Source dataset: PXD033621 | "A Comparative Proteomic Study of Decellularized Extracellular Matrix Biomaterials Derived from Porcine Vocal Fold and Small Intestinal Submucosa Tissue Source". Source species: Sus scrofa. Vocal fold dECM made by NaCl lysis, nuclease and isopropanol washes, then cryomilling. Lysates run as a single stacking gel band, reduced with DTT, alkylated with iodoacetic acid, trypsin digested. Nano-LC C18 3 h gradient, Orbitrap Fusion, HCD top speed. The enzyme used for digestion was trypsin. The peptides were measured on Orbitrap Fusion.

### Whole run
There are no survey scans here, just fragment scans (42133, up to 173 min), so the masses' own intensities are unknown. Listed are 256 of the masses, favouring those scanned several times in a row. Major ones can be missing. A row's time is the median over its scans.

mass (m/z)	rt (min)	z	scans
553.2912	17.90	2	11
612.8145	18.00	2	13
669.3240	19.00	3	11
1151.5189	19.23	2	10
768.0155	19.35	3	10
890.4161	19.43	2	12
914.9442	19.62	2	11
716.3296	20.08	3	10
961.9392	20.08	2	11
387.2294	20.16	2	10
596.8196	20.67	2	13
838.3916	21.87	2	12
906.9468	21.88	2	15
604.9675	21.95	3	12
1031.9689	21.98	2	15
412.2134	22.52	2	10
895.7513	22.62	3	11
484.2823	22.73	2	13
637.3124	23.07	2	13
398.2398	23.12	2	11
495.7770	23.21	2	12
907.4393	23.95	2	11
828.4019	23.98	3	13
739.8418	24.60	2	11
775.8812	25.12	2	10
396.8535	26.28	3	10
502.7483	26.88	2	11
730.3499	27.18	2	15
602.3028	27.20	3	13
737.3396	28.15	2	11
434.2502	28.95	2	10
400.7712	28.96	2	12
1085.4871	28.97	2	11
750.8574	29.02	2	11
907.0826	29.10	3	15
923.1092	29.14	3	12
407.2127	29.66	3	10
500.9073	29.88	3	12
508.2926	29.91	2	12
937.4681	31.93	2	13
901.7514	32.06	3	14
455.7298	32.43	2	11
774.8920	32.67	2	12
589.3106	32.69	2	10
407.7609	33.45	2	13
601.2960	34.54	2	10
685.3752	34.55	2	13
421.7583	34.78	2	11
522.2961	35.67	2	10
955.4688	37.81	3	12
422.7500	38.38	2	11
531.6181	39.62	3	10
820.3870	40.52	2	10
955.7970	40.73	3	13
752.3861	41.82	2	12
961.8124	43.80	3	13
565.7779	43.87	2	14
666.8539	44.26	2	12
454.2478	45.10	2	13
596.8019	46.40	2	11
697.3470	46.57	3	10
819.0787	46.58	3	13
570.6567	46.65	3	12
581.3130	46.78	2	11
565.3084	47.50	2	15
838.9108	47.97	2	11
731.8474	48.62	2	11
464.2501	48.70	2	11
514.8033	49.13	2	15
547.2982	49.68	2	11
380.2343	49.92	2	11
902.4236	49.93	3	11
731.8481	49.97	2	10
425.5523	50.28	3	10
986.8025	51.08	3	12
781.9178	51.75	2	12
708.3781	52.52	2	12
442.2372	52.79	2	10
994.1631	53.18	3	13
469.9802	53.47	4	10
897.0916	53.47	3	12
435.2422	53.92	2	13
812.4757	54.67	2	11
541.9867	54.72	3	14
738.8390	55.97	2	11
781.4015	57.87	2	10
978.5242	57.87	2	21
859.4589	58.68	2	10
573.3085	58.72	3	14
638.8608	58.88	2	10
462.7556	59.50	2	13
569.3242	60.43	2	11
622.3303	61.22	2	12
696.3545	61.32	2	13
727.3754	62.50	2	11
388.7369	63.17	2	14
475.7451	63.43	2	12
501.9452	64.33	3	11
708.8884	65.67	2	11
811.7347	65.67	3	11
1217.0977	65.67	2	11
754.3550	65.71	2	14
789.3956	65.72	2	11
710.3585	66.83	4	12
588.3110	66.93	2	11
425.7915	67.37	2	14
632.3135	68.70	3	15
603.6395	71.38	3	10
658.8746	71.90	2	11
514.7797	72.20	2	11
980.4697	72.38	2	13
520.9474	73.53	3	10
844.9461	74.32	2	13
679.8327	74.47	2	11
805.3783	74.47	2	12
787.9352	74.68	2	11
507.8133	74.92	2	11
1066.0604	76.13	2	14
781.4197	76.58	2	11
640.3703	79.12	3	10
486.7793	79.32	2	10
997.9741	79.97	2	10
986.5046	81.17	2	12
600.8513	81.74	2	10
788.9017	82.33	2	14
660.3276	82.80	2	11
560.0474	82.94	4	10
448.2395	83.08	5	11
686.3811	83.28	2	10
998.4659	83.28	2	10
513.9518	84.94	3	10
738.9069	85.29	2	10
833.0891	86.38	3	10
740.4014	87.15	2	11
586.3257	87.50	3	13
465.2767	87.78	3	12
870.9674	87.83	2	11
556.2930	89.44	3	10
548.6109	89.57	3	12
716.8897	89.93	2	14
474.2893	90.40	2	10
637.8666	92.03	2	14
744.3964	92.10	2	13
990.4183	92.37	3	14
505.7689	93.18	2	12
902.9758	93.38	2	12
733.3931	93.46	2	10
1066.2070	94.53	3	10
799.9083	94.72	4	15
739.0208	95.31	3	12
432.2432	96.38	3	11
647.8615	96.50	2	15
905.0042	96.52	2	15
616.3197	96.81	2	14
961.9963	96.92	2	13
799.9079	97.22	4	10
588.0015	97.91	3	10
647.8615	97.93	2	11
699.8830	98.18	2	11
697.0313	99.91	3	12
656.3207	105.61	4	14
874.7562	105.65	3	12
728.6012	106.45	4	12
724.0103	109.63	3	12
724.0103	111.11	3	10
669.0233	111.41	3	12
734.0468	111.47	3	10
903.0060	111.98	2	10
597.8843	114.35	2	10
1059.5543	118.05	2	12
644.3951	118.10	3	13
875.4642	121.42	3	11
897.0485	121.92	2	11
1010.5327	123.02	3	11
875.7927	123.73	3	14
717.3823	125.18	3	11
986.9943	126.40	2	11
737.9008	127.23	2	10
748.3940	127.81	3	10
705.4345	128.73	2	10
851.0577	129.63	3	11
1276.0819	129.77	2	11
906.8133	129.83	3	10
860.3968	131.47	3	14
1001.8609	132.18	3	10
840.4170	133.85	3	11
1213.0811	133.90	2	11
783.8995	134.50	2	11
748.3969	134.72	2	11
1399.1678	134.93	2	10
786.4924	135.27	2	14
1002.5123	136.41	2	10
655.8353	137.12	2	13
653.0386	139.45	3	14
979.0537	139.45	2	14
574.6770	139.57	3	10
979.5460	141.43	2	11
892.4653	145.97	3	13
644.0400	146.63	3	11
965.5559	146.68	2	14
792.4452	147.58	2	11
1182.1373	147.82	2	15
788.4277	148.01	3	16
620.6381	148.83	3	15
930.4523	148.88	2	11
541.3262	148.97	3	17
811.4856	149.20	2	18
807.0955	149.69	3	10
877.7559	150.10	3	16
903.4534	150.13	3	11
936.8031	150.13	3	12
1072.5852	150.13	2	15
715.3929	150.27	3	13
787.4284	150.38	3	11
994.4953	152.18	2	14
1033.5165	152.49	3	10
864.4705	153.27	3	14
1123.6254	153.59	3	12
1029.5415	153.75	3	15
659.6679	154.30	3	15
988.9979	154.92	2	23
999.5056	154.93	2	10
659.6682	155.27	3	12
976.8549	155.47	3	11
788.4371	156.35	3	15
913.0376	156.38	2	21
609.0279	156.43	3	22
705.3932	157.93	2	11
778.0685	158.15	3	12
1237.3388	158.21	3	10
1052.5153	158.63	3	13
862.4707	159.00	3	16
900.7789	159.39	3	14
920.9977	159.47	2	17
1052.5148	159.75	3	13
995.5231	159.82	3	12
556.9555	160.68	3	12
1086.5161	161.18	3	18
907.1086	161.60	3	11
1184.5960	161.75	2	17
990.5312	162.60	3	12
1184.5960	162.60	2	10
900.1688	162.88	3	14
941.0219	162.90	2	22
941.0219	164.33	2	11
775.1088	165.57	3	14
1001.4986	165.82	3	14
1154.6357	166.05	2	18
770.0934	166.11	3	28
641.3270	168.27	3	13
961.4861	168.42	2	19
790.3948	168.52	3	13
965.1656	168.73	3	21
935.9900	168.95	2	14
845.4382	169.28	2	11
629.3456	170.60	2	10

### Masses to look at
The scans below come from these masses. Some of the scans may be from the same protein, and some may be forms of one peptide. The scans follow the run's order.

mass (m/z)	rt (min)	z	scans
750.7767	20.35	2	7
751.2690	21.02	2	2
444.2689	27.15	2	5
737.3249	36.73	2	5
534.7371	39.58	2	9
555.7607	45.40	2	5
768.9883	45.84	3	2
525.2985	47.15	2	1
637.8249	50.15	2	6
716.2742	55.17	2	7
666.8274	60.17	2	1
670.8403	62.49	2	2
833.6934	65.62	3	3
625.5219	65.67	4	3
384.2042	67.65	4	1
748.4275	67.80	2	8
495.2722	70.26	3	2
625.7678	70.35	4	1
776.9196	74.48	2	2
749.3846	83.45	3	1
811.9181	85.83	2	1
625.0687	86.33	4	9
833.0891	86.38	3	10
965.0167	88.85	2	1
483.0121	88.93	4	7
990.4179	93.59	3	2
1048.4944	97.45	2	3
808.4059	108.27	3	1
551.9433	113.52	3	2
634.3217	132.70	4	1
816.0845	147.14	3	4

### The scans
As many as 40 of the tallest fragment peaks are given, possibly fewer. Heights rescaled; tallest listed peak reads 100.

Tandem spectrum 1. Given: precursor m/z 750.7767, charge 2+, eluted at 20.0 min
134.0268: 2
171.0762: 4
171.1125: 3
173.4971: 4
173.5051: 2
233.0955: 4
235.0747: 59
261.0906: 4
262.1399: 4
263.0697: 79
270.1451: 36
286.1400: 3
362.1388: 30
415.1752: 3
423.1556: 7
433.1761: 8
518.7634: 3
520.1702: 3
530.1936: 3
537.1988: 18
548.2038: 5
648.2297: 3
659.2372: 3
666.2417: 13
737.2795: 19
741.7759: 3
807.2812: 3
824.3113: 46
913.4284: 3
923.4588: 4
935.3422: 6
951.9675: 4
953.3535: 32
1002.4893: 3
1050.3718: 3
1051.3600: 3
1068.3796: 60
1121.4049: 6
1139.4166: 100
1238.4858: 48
Annotated peaks: 171.1125 -> int VA; 233.0955 -> int C[+58.0055]V-CO; 235.0747 -> a2; 261.0906 -> int C[+58.0055]V; 262.1399 -> y2; 263.0697 -> b2; 286.1400 -> int VAD; 362.1388 -> b3; 423.1556 -> y3; 433.1761 -> b4; 520.1702 -> y4-NH3; 530.1936 -> b5-H2O; 537.1988 -> y4; 548.2038 -> b5; 648.2297 -> y5-H2O; 659.2372 -> b6-H2O; 666.2417 -> y5; 737.2795 -> y6; 741.7759 -> p-H2O 2+; 807.2812 -> y7-NH3; 824.3113 -> y7; 935.3422 -> y8-H2O; 953.3535 -> y8; 1050.3718 -> y9-H2O; 1051.3600 -> y9-NH3; 1068.3796 -> y9; 1121.4049 -> y10-H2O; 1139.4166 -> y10; 1238.4858 -> y11
Shortlist:
1) TC[+58.0055]VADESAENC[+58.0055]DK (prob. 0.99)
From: Albumin (ALB, P08835)

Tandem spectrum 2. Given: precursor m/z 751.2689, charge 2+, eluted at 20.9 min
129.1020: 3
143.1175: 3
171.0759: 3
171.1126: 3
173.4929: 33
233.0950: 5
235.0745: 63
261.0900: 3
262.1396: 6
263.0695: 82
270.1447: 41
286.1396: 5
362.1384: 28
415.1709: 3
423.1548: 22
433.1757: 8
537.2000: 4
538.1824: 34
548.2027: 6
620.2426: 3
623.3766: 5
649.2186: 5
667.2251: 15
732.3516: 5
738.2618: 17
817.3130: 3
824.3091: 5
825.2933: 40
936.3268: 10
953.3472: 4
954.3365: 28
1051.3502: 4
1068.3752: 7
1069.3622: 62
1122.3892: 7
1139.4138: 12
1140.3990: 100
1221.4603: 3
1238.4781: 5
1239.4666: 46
Relative to scan 1, this peptide measures about 0.98 Da heavier. Recurring here: that scan's b2, b3, b4, b5, y2 and y3. Shifted by that mass: that scan's y4 to 538.1824, y5 to 667.2251, y6 to 738.2618, y7 to 825.2933, y8 to 954.3365.
Annotated peaks: 129.1020 -> y1-H2O; 143.1175 -> int VA-CO; 171.1126 -> int VA; 233.0950 -> int C[+58.0055]V-CO; 235.0745 -> a2; 261.0900 -> int C[+58.0055]V; 262.1396 -> y2; 263.0695 -> b2; 286.1396 -> int VAD; 362.1384 -> b3; 423.1548 -> y3; 433.1757 -> b4; 538.1824 -> y4; 548.2027 -> b5; 620.2426 -> y11 2+; 649.2186 -> y5-H2O; 667.2251 -> y5; 738.2618 -> y6; 825.2933 -> y7; 936.3268 -> y8-H2O; 954.3365 -> y8; 1051.3502 -> y9-H2O; 1069.3622 -> y9; 1122.3892 -> y10-H2O; 1140.3990 -> y10; 1221.4603 -> y11-H2O; 1239.4666 -> y11
Shortlist:
1) TC[+58.0055]VADESAEN[+0.9840]C[+58.0055]DK (prob. 0.99)
From: Albumin (ALB, P08835)

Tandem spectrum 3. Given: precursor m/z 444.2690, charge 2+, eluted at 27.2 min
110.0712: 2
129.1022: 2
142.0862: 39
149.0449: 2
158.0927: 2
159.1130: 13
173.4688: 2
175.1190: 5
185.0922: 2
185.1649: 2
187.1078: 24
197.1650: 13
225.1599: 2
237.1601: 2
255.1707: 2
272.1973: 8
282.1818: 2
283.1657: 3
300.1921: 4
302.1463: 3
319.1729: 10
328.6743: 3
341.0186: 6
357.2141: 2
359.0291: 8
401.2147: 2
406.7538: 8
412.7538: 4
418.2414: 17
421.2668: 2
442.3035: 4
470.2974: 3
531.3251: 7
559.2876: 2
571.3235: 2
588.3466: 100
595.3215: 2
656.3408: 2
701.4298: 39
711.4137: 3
Annotated peaks: 158.0927 -> y1-NH3; 159.1130 -> a1; 175.1190 -> y1; 272.1973 -> a2; 282.1818 -> b2-H2O; 283.1657 -> b2-NH3; 300.1921 -> b2; 302.1463 -> y3-NH3; 319.1729 -> y3; 357.2141 -> b3; 401.2147 -> y4-NH3; 418.2414 -> y4; 442.3035 -> a4; 470.2974 -> b4; 531.3251 -> y5; 571.3235 -> y6-NH3; 588.3466 -> y6; 701.4298 -> y7
Shortlist:
1) K[+58.0055]LGLVGSR (prob. 0.75)
From: Albumin (ALB, P08835), if the peptide is right

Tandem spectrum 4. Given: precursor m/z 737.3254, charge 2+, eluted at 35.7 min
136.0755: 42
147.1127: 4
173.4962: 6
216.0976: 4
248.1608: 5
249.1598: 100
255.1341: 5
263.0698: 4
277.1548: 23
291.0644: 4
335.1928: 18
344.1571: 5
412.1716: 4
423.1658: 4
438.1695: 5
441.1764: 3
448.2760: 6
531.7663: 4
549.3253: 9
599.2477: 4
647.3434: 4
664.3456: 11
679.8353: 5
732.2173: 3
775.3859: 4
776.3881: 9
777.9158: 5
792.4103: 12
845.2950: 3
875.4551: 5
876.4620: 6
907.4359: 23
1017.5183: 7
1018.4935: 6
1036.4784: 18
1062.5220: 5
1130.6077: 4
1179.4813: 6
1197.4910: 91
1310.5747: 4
Annotated peaks: 136.0755 -> immonium Y; 147.1127 -> y1; 248.1608 -> y2; 249.1598 -> a2; 263.0698 -> int C[+58.0055]E-CO; 277.1548 -> b2; 291.0644 -> int C[+58.0055]E; 335.1928 -> y3; 438.1695 -> b3; 448.2760 -> y4; 549.3253 -> y5; 599.2477 -> y10 2+; 664.3456 -> y6; 775.3859 -> y7-NH3; 792.4103 -> y7; 907.4359 -> y8; 1036.4784 -> y9; 1179.4813 -> y10-H2O; 1197.4910 -> y10; 1310.5747 -> y11
Shortlist:
1) YIC[+58.0055]EN[+0.9840]QDTISTK (prob. 0.99)
From: Albumin (ALB, P08835)

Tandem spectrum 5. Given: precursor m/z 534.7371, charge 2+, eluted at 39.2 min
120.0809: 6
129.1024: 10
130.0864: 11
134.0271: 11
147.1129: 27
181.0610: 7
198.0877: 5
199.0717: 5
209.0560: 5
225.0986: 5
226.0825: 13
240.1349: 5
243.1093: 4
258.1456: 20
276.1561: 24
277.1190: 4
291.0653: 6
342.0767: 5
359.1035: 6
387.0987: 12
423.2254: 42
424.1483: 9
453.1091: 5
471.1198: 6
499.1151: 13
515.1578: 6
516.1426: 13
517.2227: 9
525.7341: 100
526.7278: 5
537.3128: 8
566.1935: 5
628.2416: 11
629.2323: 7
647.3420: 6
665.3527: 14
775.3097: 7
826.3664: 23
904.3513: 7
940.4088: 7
Annotated peaks: 120.0809 -> immonium F; 129.1024 -> y1-H2O; 130.0864 -> y1-NH3; 147.1129 -> y1; 225.0986 -> b2-H2O; 226.0825 -> b2-NH3; 243.1093 -> b2; 258.1456 -> y2-H2O; 276.1561 -> y2; 277.1190 -> int FE; 291.0653 -> int C[+58.0055]E; 387.0987 -> b3-NH3; 423.2254 -> y3; 515.1578 -> b4-H2O; 516.1426 -> b4-NH3; 525.7341 -> p-H2O 2+; 628.2416 -> b5-H2O; 647.3420 -> y5-H2O; 665.3527 -> y5; 775.3097 -> b6-H2O; 826.3664 -> y6; 904.3513 -> b7-H2O; 940.4088 -> y7
Shortlist:
1) QNC[+58.0055]ELFEK (prob. 0.99)
From: Albumin (ALB, P08835)

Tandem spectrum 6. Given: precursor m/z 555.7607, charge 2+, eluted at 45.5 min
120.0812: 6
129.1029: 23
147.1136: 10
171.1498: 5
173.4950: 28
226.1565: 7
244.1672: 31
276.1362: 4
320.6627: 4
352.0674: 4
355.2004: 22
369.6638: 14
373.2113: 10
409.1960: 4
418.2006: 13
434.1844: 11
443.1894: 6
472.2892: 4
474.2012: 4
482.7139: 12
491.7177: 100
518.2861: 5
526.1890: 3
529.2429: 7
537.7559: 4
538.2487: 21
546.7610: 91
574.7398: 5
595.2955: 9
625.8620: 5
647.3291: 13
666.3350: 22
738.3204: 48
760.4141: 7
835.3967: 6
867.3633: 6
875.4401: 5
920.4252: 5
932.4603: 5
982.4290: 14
Annotated peaks: 120.0812 -> immonium F; 129.1029 -> y1-H2O; 147.1136 -> y1; 226.1565 -> y2-H2O; 244.1672 -> y2; 276.1362 -> b2; 355.2004 -> y3-H2O; 373.2113 -> y3; 409.1960 -> y7-H2O 2+; 418.2006 -> y7 2+; 526.1890 -> y4; 546.7610 -> p-H2O 2+; 738.3204 -> b6; 835.3967 -> y7; 867.3633 -> b7
Shortlist:
1) FQPLVDEPK, carrying a calcium ion in place of two protons (+37.947 Da) at an undetermined site (prob. 0.90)
From: Albumin (ALB, P08835)

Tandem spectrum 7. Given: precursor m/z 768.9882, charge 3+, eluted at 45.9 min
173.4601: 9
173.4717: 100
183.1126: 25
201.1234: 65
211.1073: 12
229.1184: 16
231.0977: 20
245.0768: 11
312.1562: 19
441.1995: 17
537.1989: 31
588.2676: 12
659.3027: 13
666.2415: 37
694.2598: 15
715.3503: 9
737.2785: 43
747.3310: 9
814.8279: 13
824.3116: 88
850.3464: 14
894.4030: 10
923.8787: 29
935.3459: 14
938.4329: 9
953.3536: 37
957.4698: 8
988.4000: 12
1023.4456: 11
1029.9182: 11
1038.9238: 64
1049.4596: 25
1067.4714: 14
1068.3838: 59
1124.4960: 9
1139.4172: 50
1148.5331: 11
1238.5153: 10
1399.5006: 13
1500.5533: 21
Compared with scan 1, this peptide measures about 804.40 Da heavier. Recurring here: scan 1's y4, y5, y6, y7, y8, y9 and y10. Moved by the same mass: that scan's b2 to 1067.4714 (b9 here).
Annotated peaks: 201.1234 -> a2; 211.1073 -> b2-H2O; 229.1184 -> b2; 231.0977 -> int TE; 245.0768 -> int DE; 312.1562 -> b3-H2O; 441.1995 -> b4-H2O; 537.1989 -> y4; 588.2676 -> b5-H2O; 659.3027 -> b6-H2O; 666.2415 -> y5; 737.2785 -> y6; 814.8279 -> y14 2+; 824.3116 -> y7; 850.3464 -> y15 2+; 923.8787 -> y16 2+; 935.3459 -> y8-H2O; 953.3536 -> y8; 988.4000 -> y17 2+; 1029.9182 -> y18-H2O 2+; 1038.9238 -> y18 2+; 1049.4596 -> b9-H2O; 1067.4714 -> b9; 1068.3838 -> y9; 1139.4172 -> y10; 1148.5331 -> b10-H2O; 1399.5006 -> y12; 1500.5533 -> y13
Shortlist:
1) EVTEFAKTC[+58.0055]VADESAENC[+58.0055]DK (prob. 0.99)
From: Albumin (ALB, P08835)

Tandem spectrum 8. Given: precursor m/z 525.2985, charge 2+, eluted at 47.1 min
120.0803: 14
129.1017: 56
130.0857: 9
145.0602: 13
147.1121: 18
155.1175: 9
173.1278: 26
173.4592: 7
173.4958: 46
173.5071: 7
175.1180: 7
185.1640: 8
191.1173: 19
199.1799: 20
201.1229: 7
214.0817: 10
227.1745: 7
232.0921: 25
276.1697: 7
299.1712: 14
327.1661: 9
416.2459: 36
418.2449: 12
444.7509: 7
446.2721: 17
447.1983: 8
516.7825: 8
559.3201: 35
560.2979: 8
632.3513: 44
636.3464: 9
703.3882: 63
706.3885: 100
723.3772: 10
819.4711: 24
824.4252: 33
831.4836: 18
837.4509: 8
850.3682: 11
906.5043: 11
Annotated peaks: 120.0803 -> immonium F; 175.1180 -> y1; 191.1173 -> a2; 416.2459 -> y7 2+; 418.2449 -> b4; 446.2721 -> y4; 516.7825 -> p-NH3 2+; 632.3513 -> y5; 703.3882 -> y6; 831.4836 -> y7
Shortlist:
1) AFKAWSLAR (prob. 0.99)
From: Albumin (ALB, P08835)

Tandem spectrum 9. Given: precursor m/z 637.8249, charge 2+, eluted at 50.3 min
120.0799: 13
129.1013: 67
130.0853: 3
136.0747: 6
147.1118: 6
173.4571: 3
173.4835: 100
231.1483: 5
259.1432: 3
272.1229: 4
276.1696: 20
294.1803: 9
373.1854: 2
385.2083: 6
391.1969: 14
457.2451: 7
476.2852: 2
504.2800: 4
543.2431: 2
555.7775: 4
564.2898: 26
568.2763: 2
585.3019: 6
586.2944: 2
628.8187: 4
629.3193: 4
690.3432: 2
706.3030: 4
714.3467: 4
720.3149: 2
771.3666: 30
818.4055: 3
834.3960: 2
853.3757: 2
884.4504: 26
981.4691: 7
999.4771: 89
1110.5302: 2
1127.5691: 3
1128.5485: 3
Annotated peaks: 120.0799 -> immonium F; 129.1013 -> y1-H2O; 130.0853 -> y1-NH3; 136.0747 -> immonium Y; 147.1118 -> y1; 259.1432 -> b2-NH3; 276.1696 -> b2; 294.1803 -> y2; 373.1854 -> b3-H2O; 391.1969 -> b3; 457.2451 -> y3; 476.2852 -> a4; 504.2800 -> b4; 564.2898 -> y9 2+; 568.2763 -> y4-NH3; 585.3019 -> y4; 628.8187 -> p-H2O 2+; 629.3193 -> p-NH3 2+; 690.3432 -> b6; 714.3467 -> y5; 771.3666 -> y6; 818.4055 -> b7; 884.4504 -> y7; 981.4691 -> b8; 999.4771 -> y8; 1110.5302 -> b9-H2O; 1127.5691 -> y9; 1128.5485 -> b9
Shortlist:
1) FKDLGEQYFK (prob. 0.99)
From: Albumin (ALB, P08835)

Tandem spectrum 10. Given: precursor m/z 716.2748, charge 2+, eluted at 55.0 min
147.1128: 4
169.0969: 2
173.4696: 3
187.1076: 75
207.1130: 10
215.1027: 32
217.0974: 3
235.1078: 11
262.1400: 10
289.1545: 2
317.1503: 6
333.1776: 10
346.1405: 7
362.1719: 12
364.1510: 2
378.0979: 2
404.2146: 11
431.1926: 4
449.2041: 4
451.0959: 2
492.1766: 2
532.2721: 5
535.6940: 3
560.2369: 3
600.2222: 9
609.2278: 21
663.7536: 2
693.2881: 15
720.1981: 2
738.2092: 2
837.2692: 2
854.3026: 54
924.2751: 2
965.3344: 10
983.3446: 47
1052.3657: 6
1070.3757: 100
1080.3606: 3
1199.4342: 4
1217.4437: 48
Annotated peaks: 147.1128 -> y1; 187.1076 -> a2; 207.1130 -> int FS-CO; 215.1027 -> b2; 217.0974 -> int FS-H2O; 235.1078 -> int FS; 262.1400 -> y2; 333.1776 -> y3; 346.1405 -> int FSE-H2O; 362.1719 -> b3; 364.1510 -> int FSE; 378.0979 -> int SEC[+58.0055]; 404.2146 -> y4; 431.1926 -> b4-H2O; 449.2041 -> b4; 451.0959 -> int C[+58.0055]C[+58.0055]Q; 492.1766 -> y8 2+; 532.2721 -> y5; 535.6940 -> y9 2+; 560.2369 -> b5-H2O; 600.2222 -> y10-H2O 2+; 609.2278 -> y10 2+; 693.2881 -> y6; 837.2692 -> y7-NH3; 854.3026 -> y7; 965.3344 -> y8-H2O; 983.3446 -> y8; 1052.3657 -> y9-H2O; 1070.3757 -> y9; 1199.4342 -> y10-H2O; 1217.4437 -> y10
Shortlist:
1) DVFSEC[+58.0055]C[+58.0055]QAADK (prob. 0.99)
From: Albumin (ALB, P08835)

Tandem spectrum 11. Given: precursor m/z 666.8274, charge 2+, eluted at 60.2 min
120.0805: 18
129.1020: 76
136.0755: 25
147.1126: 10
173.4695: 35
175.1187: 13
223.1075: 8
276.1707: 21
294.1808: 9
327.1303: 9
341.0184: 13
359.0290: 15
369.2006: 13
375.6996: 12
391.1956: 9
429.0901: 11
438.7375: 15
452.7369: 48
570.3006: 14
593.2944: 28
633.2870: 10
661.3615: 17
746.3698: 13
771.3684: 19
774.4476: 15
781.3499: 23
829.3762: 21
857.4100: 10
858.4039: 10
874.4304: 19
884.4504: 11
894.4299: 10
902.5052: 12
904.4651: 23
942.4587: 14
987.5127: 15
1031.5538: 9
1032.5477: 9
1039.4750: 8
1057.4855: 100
Annotated peaks: nothing assigned
Shortlist: not identified

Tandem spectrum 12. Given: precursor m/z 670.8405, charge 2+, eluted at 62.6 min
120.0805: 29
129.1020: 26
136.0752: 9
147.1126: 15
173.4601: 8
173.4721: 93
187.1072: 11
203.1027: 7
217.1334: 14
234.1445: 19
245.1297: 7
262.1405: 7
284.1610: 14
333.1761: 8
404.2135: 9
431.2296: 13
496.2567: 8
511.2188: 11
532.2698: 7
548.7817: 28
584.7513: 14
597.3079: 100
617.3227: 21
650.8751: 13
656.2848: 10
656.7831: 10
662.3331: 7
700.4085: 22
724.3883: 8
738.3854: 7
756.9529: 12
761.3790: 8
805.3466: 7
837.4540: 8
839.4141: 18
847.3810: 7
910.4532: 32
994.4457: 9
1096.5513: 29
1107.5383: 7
Annotated peaks: 120.0805 -> immonium F; 129.1020 -> y1-H2O; 147.1126 -> y1; 217.1334 -> a2; 234.1445 -> y2; 245.1297 -> b2; 284.1610 -> int PK[+58.0055]; 431.2296 -> b3; 548.7817 -> y9 2+; 597.3079 -> y10 2+; 662.3331 -> p-NH3 2+; 724.3883 -> y6; 839.4141 -> y7; 910.4532 -> y8; 994.4457 -> b8; 1096.5513 -> y9; 1107.5383 -> b9
Shortlist:
1) FPK[+58.0055]ADFTEISK (prob. 0.75)
From: Albumin (ALB, P08835), if the peptide is right

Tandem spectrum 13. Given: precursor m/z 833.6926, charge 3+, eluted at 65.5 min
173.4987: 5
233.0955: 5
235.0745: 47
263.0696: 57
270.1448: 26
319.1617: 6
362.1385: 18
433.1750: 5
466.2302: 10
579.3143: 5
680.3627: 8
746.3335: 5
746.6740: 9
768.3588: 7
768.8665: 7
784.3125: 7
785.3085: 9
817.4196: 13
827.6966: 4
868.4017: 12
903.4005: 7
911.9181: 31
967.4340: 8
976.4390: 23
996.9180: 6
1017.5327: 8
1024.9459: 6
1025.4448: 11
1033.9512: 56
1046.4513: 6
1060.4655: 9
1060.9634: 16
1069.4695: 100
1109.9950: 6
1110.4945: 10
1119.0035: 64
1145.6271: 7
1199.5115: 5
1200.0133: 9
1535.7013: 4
Annotated peaks: 235.0745 -> a2; 263.0696 -> b2; 319.1617 -> y3; 362.1385 -> b3; 433.1750 -> b4; 466.2302 -> y4; 579.3143 -> y5; 680.3627 -> y6; 746.3335 -> y20 3+; 746.6740 -> y20 3+ isotope; 768.3588 -> y13 2+; 768.8665 -> y13 2+ isotope; 817.4196 -> y7; 827.6966 -> p-H2O 3+; 868.4017 -> y15 2+; 903.4005 -> y16-NH3 2+; 911.9181 -> y16 2+; 967.4340 -> y17-H2O 2+; 976.4390 -> y17 2+; 1017.5327 -> y9; 1024.9459 -> y18-H2O 2+; 1025.4448 -> y18-NH3 2+; 1033.9512 -> y18 2+; 1060.4655 -> y19-H2O 2+; 1060.9634 -> y19-NH3 2+; 1069.4695 -> y19 2+; 1109.9950 -> y20-H2O 2+; 1110.4945 -> y20-NH3 2+; 1119.0035 -> y20 2+; 1145.6271 -> y10; 1199.5115 -> y21 2+; 1200.0133 -> y21 2+ isotope
Shortlist:
1) TC[+58.0055]VADESAENC[+58.0055]DKSIHTLFGDK (prob. 0.50)
2) TC[+58.0055]VADESAENC[+58.0055]DKSLHTLFGDK (prob. 0.50)
I/L variants: identical fragment masses.
From: Albumin (ALB, P08835)

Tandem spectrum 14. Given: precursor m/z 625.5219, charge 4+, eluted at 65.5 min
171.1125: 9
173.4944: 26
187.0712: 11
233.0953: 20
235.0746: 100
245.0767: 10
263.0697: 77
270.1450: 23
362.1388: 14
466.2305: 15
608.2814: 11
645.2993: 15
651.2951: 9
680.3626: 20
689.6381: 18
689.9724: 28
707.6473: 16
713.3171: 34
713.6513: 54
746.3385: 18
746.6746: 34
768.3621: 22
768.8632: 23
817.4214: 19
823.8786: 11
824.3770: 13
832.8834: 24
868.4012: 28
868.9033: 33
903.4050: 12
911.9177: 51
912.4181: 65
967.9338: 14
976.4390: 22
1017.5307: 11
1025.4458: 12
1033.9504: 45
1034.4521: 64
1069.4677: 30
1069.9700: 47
Annotated peaks: 171.1125 -> int VA; 187.0712 -> int AD; 235.0746 -> a2; 245.0767 -> int DE; 263.0697 -> b2; 362.1388 -> b3; 466.2305 -> y4; 608.2814 -> y16 3+; 651.2951 -> y17 3+; 680.3626 -> y6; 689.6381 -> y18 3+; 689.9724 -> y18 3+ isotope; 713.3171 -> y19 3+; 713.6513 -> y19 3+ isotope; 746.3385 -> y20 3+; 746.6746 -> y20 3+ isotope; 768.3621 -> y13 2+; 768.8632 -> y13 2+ isotope; 817.4214 -> y7; 823.8786 -> y14-H2O 2+; 824.3770 -> y14-NH3 2+; 832.8834 -> y14 2+; 868.4012 -> y15 2+; 868.9033 -> y15 2+ isotope; 903.4050 -> y16-NH3 2+; 911.9177 -> y16 2+; 912.4181 -> y16 2+ isotope; 967.9338 -> y17-NH3 2+; 976.4390 -> y17 2+; 1017.5307 -> y9; 1025.4458 -> y18-NH3 2+; 1033.9504 -> y18 2+; 1034.4521 -> y18 2+ isotope; 1069.4677 -> y19 2+; 1069.9700 -> y19 2+ isotope
Shortlist:
1) TC[+58.0055]VADESAENC[+58.0055]DKSIHTLFGDK (prob. 0.50)
2) TC[+58.0055]VADESAENC[+58.0055]DKSLHTLFGDK (prob. 0.50)
I/L variants: identical fragment masses.
From: Albumin (ALB, P08835)

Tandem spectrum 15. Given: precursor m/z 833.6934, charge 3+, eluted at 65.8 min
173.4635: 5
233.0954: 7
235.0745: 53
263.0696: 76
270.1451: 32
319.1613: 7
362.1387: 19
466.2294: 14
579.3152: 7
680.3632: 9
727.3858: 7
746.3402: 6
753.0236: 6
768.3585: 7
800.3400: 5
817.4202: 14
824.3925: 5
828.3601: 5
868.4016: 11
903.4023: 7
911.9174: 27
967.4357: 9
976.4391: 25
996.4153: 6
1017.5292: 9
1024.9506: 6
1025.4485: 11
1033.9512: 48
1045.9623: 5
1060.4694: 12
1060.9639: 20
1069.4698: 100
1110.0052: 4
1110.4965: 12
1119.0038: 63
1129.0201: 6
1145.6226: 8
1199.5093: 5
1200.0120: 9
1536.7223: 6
Annotated peaks: 235.0745 -> a2; 263.0696 -> b2; 319.1613 -> y3; 362.1387 -> b3; 466.2294 -> y4; 579.3152 -> y5; 680.3632 -> y6; 746.3402 -> y20 3+; 768.3585 -> y13 2+; 817.4202 -> y7; 868.4016 -> y15 2+; 903.4023 -> y16-NH3 2+; 911.9174 -> y16 2+; 967.4357 -> y17-H2O 2+; 976.4391 -> y17 2+; 1017.5292 -> y9; 1024.9506 -> y18-H2O 2+; 1025.4485 -> y18-NH3 2+; 1033.9512 -> y18 2+; 1060.4694 -> y19-H2O 2+; 1060.9639 -> y19-NH3 2+; 1069.4698 -> y19 2+; 1110.0052 -> y20-H2O 2+; 1110.4965 -> y20-NH3 2+; 1119.0038 -> y20 2+; 1145.6226 -> y10; 1199.5093 -> y21 2+; 1200.0120 -> y21 2+ isotope
Shortlist:
1) TC[+58.0055]VADESAENC[+58.0055]DKSIHTLFGDK (prob. 0.50)
2) TC[+58.0055]VADESAENC[+58.0055]DKSLHTLFGDK (prob. 0.50)
I/L variants: identical fragment masses.
From: Albumin (ALB, P08835)

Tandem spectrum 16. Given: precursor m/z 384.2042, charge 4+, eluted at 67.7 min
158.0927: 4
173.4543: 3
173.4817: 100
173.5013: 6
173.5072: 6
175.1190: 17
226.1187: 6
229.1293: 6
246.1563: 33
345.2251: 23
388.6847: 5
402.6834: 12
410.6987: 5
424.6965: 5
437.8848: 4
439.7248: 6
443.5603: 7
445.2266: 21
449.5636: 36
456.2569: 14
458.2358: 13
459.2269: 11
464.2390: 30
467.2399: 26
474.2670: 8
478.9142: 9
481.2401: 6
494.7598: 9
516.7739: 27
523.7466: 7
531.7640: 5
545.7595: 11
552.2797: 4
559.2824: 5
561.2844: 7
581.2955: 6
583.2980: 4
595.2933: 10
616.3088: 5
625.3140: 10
Annotated peaks: 158.0927 -> y1-NH3; 175.1190 -> y1; 229.1293 -> y2-NH3; 246.1563 -> y2; 345.2251 -> y3
Shortlist:
1) VPQVSTPTLVEVAR with a calcium ion in place of two protons (+37.947 Da) (unlocalised) (prob. 0.40)
From: Albumin (ALB, P08835), if the peptide is right

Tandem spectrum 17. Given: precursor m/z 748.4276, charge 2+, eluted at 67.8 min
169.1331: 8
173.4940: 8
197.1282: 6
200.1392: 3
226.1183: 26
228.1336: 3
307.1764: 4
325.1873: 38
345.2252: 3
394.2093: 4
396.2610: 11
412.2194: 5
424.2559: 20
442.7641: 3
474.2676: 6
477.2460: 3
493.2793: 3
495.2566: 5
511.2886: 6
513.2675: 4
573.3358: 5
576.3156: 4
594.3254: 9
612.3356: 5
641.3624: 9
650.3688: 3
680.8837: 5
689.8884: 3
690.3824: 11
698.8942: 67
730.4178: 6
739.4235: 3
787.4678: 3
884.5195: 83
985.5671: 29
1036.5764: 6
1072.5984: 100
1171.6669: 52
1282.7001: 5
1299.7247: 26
Annotated peaks: 169.1331 -> a2; 197.1282 -> b2; 200.1392 -> int QV-CO; 226.1183 -> int PQ; 228.1336 -> int QV; 307.1764 -> b3-H2O; 325.1873 -> b3; 345.2252 -> y3; 396.2610 -> a4; 412.2194 -> int PQVS; 424.2559 -> b4; 442.7641 -> y8 2+; 474.2676 -> y4; 511.2886 -> b5; 513.2675 -> int PQVST; 573.3358 -> y5; 594.3254 -> b6-H2O; 612.3356 -> b6; 641.3624 -> y12-H2O 2+; 650.3688 -> y12 2+; 689.8884 -> y13-H2O 2+; 690.3824 -> y13-NH3 2+; 698.8942 -> y13 2+; 739.4235 -> p-H2O 2+; 787.4678 -> y7; 884.5195 -> y8; 985.5671 -> y9; 1072.5984 -> y10; 1171.6669 -> y11; 1282.7001 -> y12-NH3; 1299.7247 -> y12
Shortlist:
1) VPQVSTPTLVEVAR (prob. 0.99)
From: Albumin (ALB, P08835)

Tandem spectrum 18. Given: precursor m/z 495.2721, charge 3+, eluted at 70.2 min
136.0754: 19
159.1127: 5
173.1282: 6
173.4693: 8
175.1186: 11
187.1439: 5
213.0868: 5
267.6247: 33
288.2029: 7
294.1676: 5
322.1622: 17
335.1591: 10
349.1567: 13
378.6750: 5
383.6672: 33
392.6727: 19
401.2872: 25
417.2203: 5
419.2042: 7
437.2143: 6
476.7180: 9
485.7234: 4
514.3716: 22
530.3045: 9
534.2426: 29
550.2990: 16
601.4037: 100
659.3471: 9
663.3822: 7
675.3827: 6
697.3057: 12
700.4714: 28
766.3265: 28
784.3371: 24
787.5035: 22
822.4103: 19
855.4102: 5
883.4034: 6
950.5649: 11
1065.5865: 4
Annotated peaks: 136.0754 -> immonium Y; 175.1186 -> y1; 213.0868 -> int PD; 267.6247 -> b4 2+; 288.2029 -> y2; 294.1676 -> a2; 322.1622 -> b2; 349.1567 -> b5 2+; 383.6672 -> b6-H2O 2+; 392.6727 -> b6 2+; 401.2872 -> y3; 476.7180 -> b8-H2O 2+; 485.7234 -> b8 2+; 514.3716 -> y4; 534.2426 -> b4; 601.4037 -> y5; 697.3057 -> b5; 700.4714 -> y6; 766.3265 -> b6-H2O; 784.3371 -> b6; 787.5035 -> y7; 855.4102 -> a7; 883.4034 -> b7; 950.5649 -> y8; 1065.5865 -> y9
Shortlist:
1) [+27.9949]-RHPDYSVSLLLR (prob. 0.85)
From: Albumin (ALB, P08835)

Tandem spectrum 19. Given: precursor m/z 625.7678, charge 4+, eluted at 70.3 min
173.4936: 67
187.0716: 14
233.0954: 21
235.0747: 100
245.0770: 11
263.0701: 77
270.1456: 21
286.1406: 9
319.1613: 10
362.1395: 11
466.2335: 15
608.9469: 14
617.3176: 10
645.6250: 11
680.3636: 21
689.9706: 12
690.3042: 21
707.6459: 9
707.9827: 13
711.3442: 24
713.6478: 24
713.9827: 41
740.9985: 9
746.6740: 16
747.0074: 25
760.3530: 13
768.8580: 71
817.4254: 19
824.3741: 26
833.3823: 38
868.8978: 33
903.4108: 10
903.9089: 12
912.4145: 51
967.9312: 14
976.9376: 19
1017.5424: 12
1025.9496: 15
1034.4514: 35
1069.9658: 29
Annotated peaks: 187.0716 -> int AD; 235.0747 -> a2; 245.0770 -> int DE; 263.0701 -> b2; 286.1406 -> int VAD; 319.1613 -> y3; 362.1395 -> b3; 466.2335 -> y4; 680.3636 -> y6; 689.9706 -> y18 3+; 690.3042 -> y18 3+ isotope; 711.3442 -> y12 2+; 713.6478 -> y19 3+; 713.9827 -> y19 3+ isotope; 746.6740 -> y20 3+; 747.0074 -> y20 3+ isotope; 768.8580 -> y13 2+; 817.4254 -> y7; 824.3741 -> y14-H2O 2+; 833.3823 -> y14 2+; 868.8978 -> y15 2+; 903.4108 -> y16-H2O 2+; 903.9089 -> y16-NH3 2+; 912.4145 -> y16 2+; 967.9312 -> y17-H2O 2+; 976.9376 -> y17 2+; 1017.5424 -> y9; 1034.4514 -> y18 2+; 1069.9658 -> y19 2+
Shortlist:
1) TC[+58.0055]VADESAEN[+0.9840]C[+58.0055]DKSIHTLFGDK (prob. 0.65)
2) TC[+58.0055]VADESAEN[+0.9840]C[+58.0055]DKSLHTLFGDK (prob. 0.30)
I/L variants: identical fragment masses.
From: Albumin (ALB, P08835)

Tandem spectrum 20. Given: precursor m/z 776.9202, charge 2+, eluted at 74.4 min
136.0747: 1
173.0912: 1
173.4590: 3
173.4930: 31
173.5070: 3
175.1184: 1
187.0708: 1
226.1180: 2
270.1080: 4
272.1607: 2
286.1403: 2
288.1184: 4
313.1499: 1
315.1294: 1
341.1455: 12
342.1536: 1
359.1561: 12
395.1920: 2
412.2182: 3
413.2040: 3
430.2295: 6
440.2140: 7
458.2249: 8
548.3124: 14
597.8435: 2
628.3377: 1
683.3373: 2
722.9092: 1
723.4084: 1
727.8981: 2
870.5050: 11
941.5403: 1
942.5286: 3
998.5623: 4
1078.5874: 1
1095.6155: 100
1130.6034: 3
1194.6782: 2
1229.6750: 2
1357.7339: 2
Annotated peaks: 173.0912 -> int TA; 175.1184 -> y1; 187.0708 -> b2; 226.1180 -> int PGA; 270.1080 -> b3-H2O; 272.1607 -> int TAV; 288.1184 -> b3; 341.1455 -> b4-H2O; 359.1561 -> b4; 430.2295 -> a5; 440.2140 -> b5-H2O; 458.2249 -> b5; 548.3124 -> y11 2+; 597.8435 -> y12 2+; 683.3373 -> b8; 870.5050 -> y8; 941.5403 -> y9; 998.5623 -> y10; 1078.5874 -> y11-NH3; 1095.6155 -> y11; 1194.6782 -> y12
Shortlist:
1) GETAVPGAPEALTALR (prob. 0.99)
From: Glycerol-3-phosphate phosphatase (A0A4X1VW71)

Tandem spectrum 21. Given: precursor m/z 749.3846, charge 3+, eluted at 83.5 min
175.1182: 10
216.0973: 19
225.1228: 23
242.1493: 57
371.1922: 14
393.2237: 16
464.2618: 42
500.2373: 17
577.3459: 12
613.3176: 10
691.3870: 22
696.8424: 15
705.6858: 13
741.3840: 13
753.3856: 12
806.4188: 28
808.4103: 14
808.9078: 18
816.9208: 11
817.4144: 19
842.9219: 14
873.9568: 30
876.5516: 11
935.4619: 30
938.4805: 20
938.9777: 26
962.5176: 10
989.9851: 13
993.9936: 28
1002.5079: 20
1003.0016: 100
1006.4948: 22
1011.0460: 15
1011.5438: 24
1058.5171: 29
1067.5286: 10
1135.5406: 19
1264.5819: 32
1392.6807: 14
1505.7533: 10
Annotated peaks: nothing assigned
Shortlist: unidentified
Some peaks fit a peptide that may have been co-isolated: LQEEIQLKEEAENNLAAFR (3+), giving 175.1182 -> y1; 242.1493 -> b2; 371.1922 -> b3; 393.2237 -> y3; 464.2618 -> y4; 500.2373 -> b4; 577.3459 -> y5; 613.3176 -> b5; 691.3870 -> y6

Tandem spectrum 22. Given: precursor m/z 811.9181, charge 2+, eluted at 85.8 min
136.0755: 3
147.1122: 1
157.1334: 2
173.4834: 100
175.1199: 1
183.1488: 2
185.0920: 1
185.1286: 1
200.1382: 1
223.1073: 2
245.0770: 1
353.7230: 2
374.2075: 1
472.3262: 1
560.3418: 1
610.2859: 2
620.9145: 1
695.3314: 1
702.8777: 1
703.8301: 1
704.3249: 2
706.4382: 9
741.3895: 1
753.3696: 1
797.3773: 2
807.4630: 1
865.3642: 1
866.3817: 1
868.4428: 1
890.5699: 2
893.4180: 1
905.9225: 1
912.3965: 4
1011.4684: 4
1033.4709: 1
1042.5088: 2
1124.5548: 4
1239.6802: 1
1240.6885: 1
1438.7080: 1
Annotated peaks: 147.1122 -> y1; 157.1334 -> a2; 185.1286 -> b2; 797.3773 -> y7; 912.3965 -> y8; 1011.4684 -> y9; 1124.5548 -> y10; 1438.7080 -> y14
Shortlist:
1) ALGSGLLVDC[+58.0055]STLTSK (prob. 0.90)
From: Tumor-associated calcium signal transducer 2 (TACSTD2, F1S7A4)

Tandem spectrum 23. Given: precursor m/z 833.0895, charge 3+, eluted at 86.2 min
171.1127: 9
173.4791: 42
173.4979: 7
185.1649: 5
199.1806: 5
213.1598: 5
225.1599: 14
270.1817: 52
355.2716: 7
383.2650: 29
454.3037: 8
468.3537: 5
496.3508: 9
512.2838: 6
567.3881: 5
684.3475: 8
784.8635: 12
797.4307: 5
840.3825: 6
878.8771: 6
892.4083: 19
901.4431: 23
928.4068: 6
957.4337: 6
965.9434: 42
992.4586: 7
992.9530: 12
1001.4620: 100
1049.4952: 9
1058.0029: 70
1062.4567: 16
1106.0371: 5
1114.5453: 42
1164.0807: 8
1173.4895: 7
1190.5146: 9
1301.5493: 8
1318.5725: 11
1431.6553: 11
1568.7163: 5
Annotated peaks: 171.1127 -> b2; 185.1649 -> int LV-CO; 213.1598 -> int LV; 270.1817 -> b3; 355.2716 -> a4; 383.2650 -> b4; 468.3537 -> a5; 496.3508 -> b5; 512.2838 -> y4; 567.3881 -> b6; 784.8635 -> y12 2+; 840.3825 -> y13-NH3 2+; 892.4083 -> y14 2+; 901.4431 -> y7; 957.4337 -> y15-NH3 2+; 965.9434 -> y15 2+; 992.4586 -> y16-H2O 2+; 992.9530 -> y16-NH3 2+; 1001.4620 -> y16 2+; 1049.4952 -> b18-NH3 2+; 1062.4567 -> y8; 1106.0371 -> y18-NH3 2+; 1114.5453 -> y18 2+; 1164.0807 -> y19 2+; 1173.4895 -> y9-NH3; 1190.5146 -> y9; 1301.5493 -> y10-NH3; 1318.5725 -> y10; 1431.6553 -> y11; 1568.7163 -> y12
Shortlist:
1) GLVLIAFSQHLQQC[+58.0055]PYEEHVK (prob. 0.99)
From: Albumin (ALB, P08835)

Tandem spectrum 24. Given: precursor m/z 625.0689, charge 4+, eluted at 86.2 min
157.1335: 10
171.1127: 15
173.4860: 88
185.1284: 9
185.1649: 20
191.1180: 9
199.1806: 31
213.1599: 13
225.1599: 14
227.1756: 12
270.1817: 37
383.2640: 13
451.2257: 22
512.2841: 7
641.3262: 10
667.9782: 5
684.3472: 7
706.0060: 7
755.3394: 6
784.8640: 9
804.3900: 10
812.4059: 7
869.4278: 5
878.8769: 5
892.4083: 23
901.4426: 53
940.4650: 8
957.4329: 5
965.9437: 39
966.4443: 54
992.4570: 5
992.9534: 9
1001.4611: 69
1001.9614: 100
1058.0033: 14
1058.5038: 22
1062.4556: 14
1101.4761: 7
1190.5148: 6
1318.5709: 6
The same neutral mass as scan 23, at another charge and at about the same time. Recurring here: scan 23's y7, y8, y9, y10, y12 2+, y14 2+, y15 2+ and y16 2+.
Annotated peaks: 157.1335 -> int IA-CO; 171.1127 -> b2; 185.1284 -> int IA; 185.1649 -> int LV-CO; 199.1806 -> int LI-CO; 213.1599 -> int LV; 227.1756 -> int LI; 270.1817 -> b3; 383.2640 -> b4; 451.2257 -> y7 2+; 512.2841 -> y4; 641.3262 -> y5; 667.9782 -> y16 3+; 755.3394 -> int PYEEHV; 784.8640 -> y12 2+; 804.3900 -> y6; 892.4083 -> y14 2+; 901.4426 -> y7; 957.4329 -> y15-NH3 2+; 965.9437 -> y15 2+; 966.4443 -> y15 2+ isotope; 992.4570 -> y16-H2O 2+; 992.9534 -> y16-NH3 2+; 1001.4611 -> y16 2+; 1001.9614 -> y16 2+ isotope; 1062.4556 -> y8; 1190.5148 -> y9; 1318.5709 -> y10
Shortlist:
1) GLVLIAFSQHLQQC[+58.0055]PYEEHVK (prob. 0.99)
From: Albumin (ALB, P08835)

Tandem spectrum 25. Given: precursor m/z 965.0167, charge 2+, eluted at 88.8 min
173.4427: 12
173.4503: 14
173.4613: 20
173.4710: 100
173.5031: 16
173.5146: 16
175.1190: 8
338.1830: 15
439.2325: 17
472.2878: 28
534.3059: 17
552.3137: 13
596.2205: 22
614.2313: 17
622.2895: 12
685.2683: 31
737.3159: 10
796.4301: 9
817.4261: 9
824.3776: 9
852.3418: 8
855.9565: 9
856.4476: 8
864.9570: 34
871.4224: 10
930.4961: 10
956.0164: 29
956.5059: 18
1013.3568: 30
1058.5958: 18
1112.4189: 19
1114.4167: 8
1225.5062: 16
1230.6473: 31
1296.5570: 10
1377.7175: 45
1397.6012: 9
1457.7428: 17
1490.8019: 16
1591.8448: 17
Annotated peaks: 175.1190 -> y1; 338.1830 -> b3; 439.2325 -> b4; 472.2878 -> y4; 534.3059 -> b5-H2O; 552.3137 -> b5; 796.4301 -> y14 2+; 817.4261 -> y7; 855.9565 -> y15-H2O 2+; 856.4476 -> y15-NH3 2+; 864.9570 -> y15 2+; 871.4224 -> b8; 930.4961 -> y8; 956.0164 -> p-H2O 2+; 956.5059 -> p-NH3 2+; 1058.5958 -> y9; 1230.6473 -> y11; 1377.7175 -> y12; 1457.7428 -> b13; 1490.8019 -> y13; 1591.8448 -> y14
Shortlist:
1) SIHTLFGDKLC[+58.0055]AIPSLR (prob. 0.99)
From: Albumin (ALB, P08835)

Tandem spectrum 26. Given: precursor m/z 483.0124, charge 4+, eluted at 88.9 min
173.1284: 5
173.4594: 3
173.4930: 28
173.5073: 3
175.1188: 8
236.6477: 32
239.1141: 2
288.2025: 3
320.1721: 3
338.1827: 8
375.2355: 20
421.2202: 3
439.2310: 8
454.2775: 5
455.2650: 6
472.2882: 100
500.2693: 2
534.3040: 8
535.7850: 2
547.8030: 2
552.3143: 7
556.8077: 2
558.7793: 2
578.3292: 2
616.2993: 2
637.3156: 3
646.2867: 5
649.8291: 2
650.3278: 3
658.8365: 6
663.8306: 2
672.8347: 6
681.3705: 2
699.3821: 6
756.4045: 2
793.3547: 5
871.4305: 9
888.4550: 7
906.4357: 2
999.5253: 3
The same neutral mass as scan 25, at another charge and at about the same time. The peaks in common include scan 25's b3, b4, b5, b8, y1 and y4.
Annotated peaks: 173.1284 -> a2; 175.1188 -> y1; 236.6477 -> y4 2+; 239.1141 -> int HT; 288.2025 -> y2; 320.1721 -> b3-H2O; 338.1827 -> b3; 375.2355 -> y3; 421.2202 -> b4-H2O; 439.2310 -> b4; 454.2775 -> y4-H2O; 455.2650 -> y4-NH3; 472.2882 -> y4; 500.2693 -> b9 2+; 534.3040 -> b5-H2O; 547.8030 -> b10-H2O 2+; 552.3143 -> b5; 556.8077 -> b10 2+; 637.3156 -> b11 2+; 663.8306 -> b12-H2O 2+; 672.8347 -> b12 2+; 681.3705 -> b6-H2O; 699.3821 -> b6; 756.4045 -> b7; 871.4305 -> b8; 999.5253 -> b9
Shortlist:
1) SIHTLFGDKLC[+58.0055]AIPSLR (prob. 0.99)
From: Albumin (ALB, P08835)

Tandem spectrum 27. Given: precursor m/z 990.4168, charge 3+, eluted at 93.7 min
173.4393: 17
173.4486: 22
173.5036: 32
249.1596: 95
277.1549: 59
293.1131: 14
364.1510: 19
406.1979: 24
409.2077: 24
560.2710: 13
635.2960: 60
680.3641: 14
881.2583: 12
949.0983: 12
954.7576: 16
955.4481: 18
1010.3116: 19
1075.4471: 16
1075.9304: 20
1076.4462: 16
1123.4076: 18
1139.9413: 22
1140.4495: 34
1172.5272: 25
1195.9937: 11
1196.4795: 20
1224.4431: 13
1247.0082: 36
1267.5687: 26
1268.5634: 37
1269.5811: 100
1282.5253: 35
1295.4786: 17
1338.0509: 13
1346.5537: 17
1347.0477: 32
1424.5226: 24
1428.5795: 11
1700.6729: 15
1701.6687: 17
Annotated peaks: 249.1596 -> a2; 277.1549 -> b2; 293.1131 -> int YE; 364.1510 -> int YEA; 406.1979 -> b3; 409.2077 -> y3; 560.2710 -> b5-H2O; 635.2960 -> y11 2+; 680.3641 -> y6; 1139.9413 -> y19 2+; 1140.4495 -> y19 2+ isotope; 1172.5272 -> y10; 1196.4795 -> y20 2+; 1247.0082 -> y21 2+; 1269.5811 -> y11; 1282.5253 -> y22 2+; 1338.0509 -> y23-H2O 2+; 1347.0477 -> y23 2+; 1428.5795 -> y24 2+; 1700.6729 -> b14; 1701.6687 -> b14 isotope
Shortlist:
1) IYEATLEDC[+58.0055]C[+58.0055]AKEDPPAC[+58.0055]YATVFDK (prob. 0.45)
2) LYEATLEDC[+58.0055]C[+58.0055]AKEDPPAC[+58.0055]YATVFDK (prob. 0.45)
I/L variants: identical fragment masses.
From: Albumin (ALB, P08835)

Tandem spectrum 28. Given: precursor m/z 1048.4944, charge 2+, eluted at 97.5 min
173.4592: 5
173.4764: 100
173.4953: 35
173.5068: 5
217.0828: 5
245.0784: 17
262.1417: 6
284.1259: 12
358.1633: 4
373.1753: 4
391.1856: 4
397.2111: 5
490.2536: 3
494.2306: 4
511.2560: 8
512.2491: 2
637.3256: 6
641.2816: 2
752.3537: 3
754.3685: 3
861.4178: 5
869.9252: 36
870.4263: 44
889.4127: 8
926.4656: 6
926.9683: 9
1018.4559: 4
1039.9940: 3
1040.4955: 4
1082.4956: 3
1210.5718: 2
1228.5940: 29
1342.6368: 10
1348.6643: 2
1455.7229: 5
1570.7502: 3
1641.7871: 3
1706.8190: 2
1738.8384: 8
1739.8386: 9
Annotated peaks: 217.0828 -> a2; 245.0784 -> b2; 262.1417 -> y2; 284.1259 -> int PAD; 358.1633 -> b3; 373.1753 -> y3-H2O; 391.1856 -> y3; 397.2111 -> int LPAD; 490.2536 -> y4; 511.2560 -> int PADLN; 637.3256 -> y5; 641.2816 -> b6; 752.3537 -> y6; 754.3685 -> b7; 861.4178 -> y15-NH3 2+; 869.9252 -> y15 2+; 870.4263 -> y15 2+ isotope; 889.4127 -> y7; 926.4656 -> y16 2+; 926.9683 -> y16 2+ isotope; 1018.4559 -> y8; 1039.9940 -> p-NH3 2+; 1040.4955 -> p-NH3 2+ isotope; 1228.5940 -> y10; 1342.6368 -> y11; 1455.7229 -> y12; 1570.7502 -> y13; 1641.7871 -> y14; 1738.8384 -> y15; 1739.8386 -> y15 isotope
Shortlist:
1) DELPADLNPLEHDFVEDK (prob. 0.99)
From: Albumin (ALB, P08835)

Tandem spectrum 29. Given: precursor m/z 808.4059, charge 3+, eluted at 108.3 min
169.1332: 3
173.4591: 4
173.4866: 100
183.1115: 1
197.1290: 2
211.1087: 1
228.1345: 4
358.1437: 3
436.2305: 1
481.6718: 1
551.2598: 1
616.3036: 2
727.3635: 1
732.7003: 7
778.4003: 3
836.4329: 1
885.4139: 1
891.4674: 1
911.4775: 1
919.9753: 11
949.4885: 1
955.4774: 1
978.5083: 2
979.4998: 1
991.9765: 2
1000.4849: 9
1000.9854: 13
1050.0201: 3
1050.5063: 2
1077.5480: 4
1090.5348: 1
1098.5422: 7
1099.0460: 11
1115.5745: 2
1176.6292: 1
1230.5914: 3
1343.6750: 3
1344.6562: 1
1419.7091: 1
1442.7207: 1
Annotated peaks: 211.1087 -> b2-NH3; 228.1345 -> b2; 358.1437 -> int PVC[+58.0055]; 436.2305 -> y3; 551.2598 -> y4; 732.7003 -> y19 3+; 891.4674 -> y7; 919.9753 -> y16 2+; 978.5083 -> y8; 991.9765 -> y17-NH3 2+; 1000.4849 -> y17 2+; 1000.9854 -> y17 2+ isotope; 1050.0201 -> y18 2+; 1098.5422 -> y19 2+; 1099.0460 -> y19 2+ isotope; 1115.5745 -> y9; 1230.5914 -> y10; 1343.6750 -> y11
Shortlist:
1) INPVC[+58.0055]PADLVIDHSIQVDFNR (prob. 0.99)
From: Cytoplasmic aconitate hydratase (ACO1, A0A8D1WH67)

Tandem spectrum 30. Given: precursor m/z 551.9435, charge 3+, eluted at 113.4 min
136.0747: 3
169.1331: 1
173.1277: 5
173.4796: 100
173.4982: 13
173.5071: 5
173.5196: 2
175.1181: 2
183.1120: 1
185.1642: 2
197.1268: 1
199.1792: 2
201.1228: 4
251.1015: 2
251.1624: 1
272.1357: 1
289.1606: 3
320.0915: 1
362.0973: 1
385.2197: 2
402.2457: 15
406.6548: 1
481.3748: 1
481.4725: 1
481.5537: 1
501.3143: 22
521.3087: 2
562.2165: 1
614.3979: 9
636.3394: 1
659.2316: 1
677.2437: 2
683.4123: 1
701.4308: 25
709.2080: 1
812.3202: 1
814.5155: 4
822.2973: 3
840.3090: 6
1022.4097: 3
Annotated peaks: 136.0747 -> immonium Y; 173.1277 -> a2; 175.1181 -> y1; 183.1120 -> b2-H2O; 201.1228 -> b2; 251.1624 -> y4 2+; 272.1357 -> y2-NH3; 289.1606 -> y2; 320.0915 -> int SC[+58.0055]A; 385.2197 -> y3-NH3; 402.2457 -> y3; 501.3143 -> y4; 562.2165 -> b5; 614.3979 -> y5; 659.2316 -> b6-H2O; 677.2437 -> b6; 683.4123 -> y6-H2O; 701.4308 -> y6; 814.5155 -> y7; 822.2973 -> b7-H2O; 840.3090 -> b7; 1022.4097 -> b9-H2O
Shortlist:
1) LSC[+58.0055]AEDYLSLVLNR (prob. 0.99)
From: Albumin (ALB, P08835)

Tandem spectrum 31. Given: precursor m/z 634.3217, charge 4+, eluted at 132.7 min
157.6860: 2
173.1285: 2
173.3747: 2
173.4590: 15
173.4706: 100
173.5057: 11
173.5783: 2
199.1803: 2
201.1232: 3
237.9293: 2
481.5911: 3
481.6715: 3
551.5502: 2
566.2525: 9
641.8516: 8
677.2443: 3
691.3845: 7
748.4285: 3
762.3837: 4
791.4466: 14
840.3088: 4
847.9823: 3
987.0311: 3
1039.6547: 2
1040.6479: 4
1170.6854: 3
Compared with scan 30, this peptide measures about 880.45 Da heavier. The peaks in common include that scan's b2, b6 and b7. Shifted by that mass, divided by the ion's charge: that scan's y4 2+ to 691.3845 (y11 2+ here).
Annotated peaks: 173.1285 -> a2; 201.1232 -> b2; 641.8516 -> y10 2+; 677.2443 -> b6; 691.3845 -> y11 2+; 791.4466 -> y13 2+; 840.3088 -> b7; 847.9823 -> y14 2+; 987.0311 -> y16 2+
Shortlist:
1) LSC[+58.0055]AEDYLSLVLNRLC[+58.0055]VLHEK (prob. 0.90)
From: Albumin (ALB, P08835)

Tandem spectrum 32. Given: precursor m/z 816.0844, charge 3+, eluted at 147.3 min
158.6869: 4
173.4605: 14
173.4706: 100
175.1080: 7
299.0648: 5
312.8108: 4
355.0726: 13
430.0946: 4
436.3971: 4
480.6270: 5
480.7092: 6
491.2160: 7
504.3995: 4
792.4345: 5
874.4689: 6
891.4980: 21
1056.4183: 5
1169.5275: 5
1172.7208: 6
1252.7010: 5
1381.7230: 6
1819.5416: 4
Annotated peaks: 175.1080 -> y2; 792.4345 -> b8; 874.4689 -> b9-NH3; 891.4980 -> b9; 1381.7230 -> b13
Shortlist:
1) GPAPLNLEVPTYEFTSDDLVIVG (prob. 0.60)
From: Ubiquinol-cytochrome c reductase, Rieske iron-sulfur polypeptide 1 (UQCRFS1, F1RNZ1), if the peptide is right

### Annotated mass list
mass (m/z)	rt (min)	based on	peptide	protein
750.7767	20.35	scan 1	TC[+58.0055]VADESAENC[+58.0055]DK	ALB
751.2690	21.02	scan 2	TC[+58.0055]VADESAEN[+0.9840]C[+58.0055]DK	ALB
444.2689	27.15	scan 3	K[+58.0055]LGLVGSR (uncertain)	ALB, if the peptide is right
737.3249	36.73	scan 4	YIC[+58.0055]EN[+0.9840]QDTISTK	ALB
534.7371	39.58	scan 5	QNC[+58.0055]ELFEK	ALB
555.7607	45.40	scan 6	FQPLVDEPK plus a calcium ion in place of two protons (+37.947 Da), site not determined	ALB
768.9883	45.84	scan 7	EVTEFAKTC[+58.0055]VADESAENC[+58.0055]DK	ALB
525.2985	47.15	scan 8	AFKAWSLAR	ALB
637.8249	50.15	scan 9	FKDLGEQYFK	ALB
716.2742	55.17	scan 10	DVFSEC[+58.0055]C[+58.0055]QAADK	ALB
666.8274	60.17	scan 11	no label	-
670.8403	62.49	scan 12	FPK[+58.0055]ADFTEISK (uncertain)	ALB, if the peptide is right
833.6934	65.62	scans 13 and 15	TC[+58.0055]VADESAENC[+58.0055]DKSIHTLFGDK (I or L uncertain)	ALB
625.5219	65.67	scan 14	TC[+58.0055]VADESAENC[+58.0055]DKSIHTLFGDK (I or L uncertain)	ALB
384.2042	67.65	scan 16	VPQVSTPTLVEVAR, carrying a calcium ion in place of two protons (+37.947 Da) at an undetermined site (only a guess)	ALB, if the peptide is right
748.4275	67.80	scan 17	VPQVSTPTLVEVAR	ALB
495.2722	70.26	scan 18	[+27.9949]-RHPDYSVSLLLR	ALB
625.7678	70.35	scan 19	TC[+58.0055]VADESAEN[+0.9840]C[+58.0055]DKSIHTLFGDK (I or L uncertain)	ALB
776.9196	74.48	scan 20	GETAVPGAPEALTALR	Glycerol-3-phosphate phosphatase (A0A4X1VW71)
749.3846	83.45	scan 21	no label	-
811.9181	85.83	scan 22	ALGSGLLVDC[+58.0055]STLTSK	TACSTD2
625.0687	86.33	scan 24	GLVLIAFSQHLQQC[+58.0055]PYEEHVK	ALB
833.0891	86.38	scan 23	GLVLIAFSQHLQQC[+58.0055]PYEEHVK	ALB
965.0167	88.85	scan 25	SIHTLFGDKLC[+58.0055]AIPSLR	ALB
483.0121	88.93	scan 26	SIHTLFGDKLC[+58.0055]AIPSLR	ALB
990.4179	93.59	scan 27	IYEATLEDC[+58.0055]C[+58.0055]AKEDPPAC[+58.0055]YATVFDK (I or L uncertain)	ALB
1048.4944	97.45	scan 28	DELPADLNPLEHDFVEDK	ALB
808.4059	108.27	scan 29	INPVC[+58.0055]PADLVIDHSIQVDFNR	ACO1
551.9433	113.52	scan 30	LSC[+58.0055]AEDYLSLVLNR	ALB
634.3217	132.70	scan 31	LSC[+58.0055]AEDYLSLVLNRLC[+58.0055]VLHEK	ALB
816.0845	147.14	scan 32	GPAPLNLEVPTYEFTSDDLVIVG (uncertain)	UQCRFS1, if the peptide is right

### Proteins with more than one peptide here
- Scans 1, 2, 4, 5, 6, 7, 8, 9, 10, 13, 14, 15, 17, 18, 19, 23, 24, 25, 26, 27, 28, 30 and 31: 17 peptides of Albumin (ALB, P08835). These scans cover residues 35-65, 69-105, 186-197, 233-241, 286-297, 319-336, 360-371, 375-408, 413-420, 438-451 and 469-489 of its 607 residues. Scans 3, 12 and 16 may belong here too.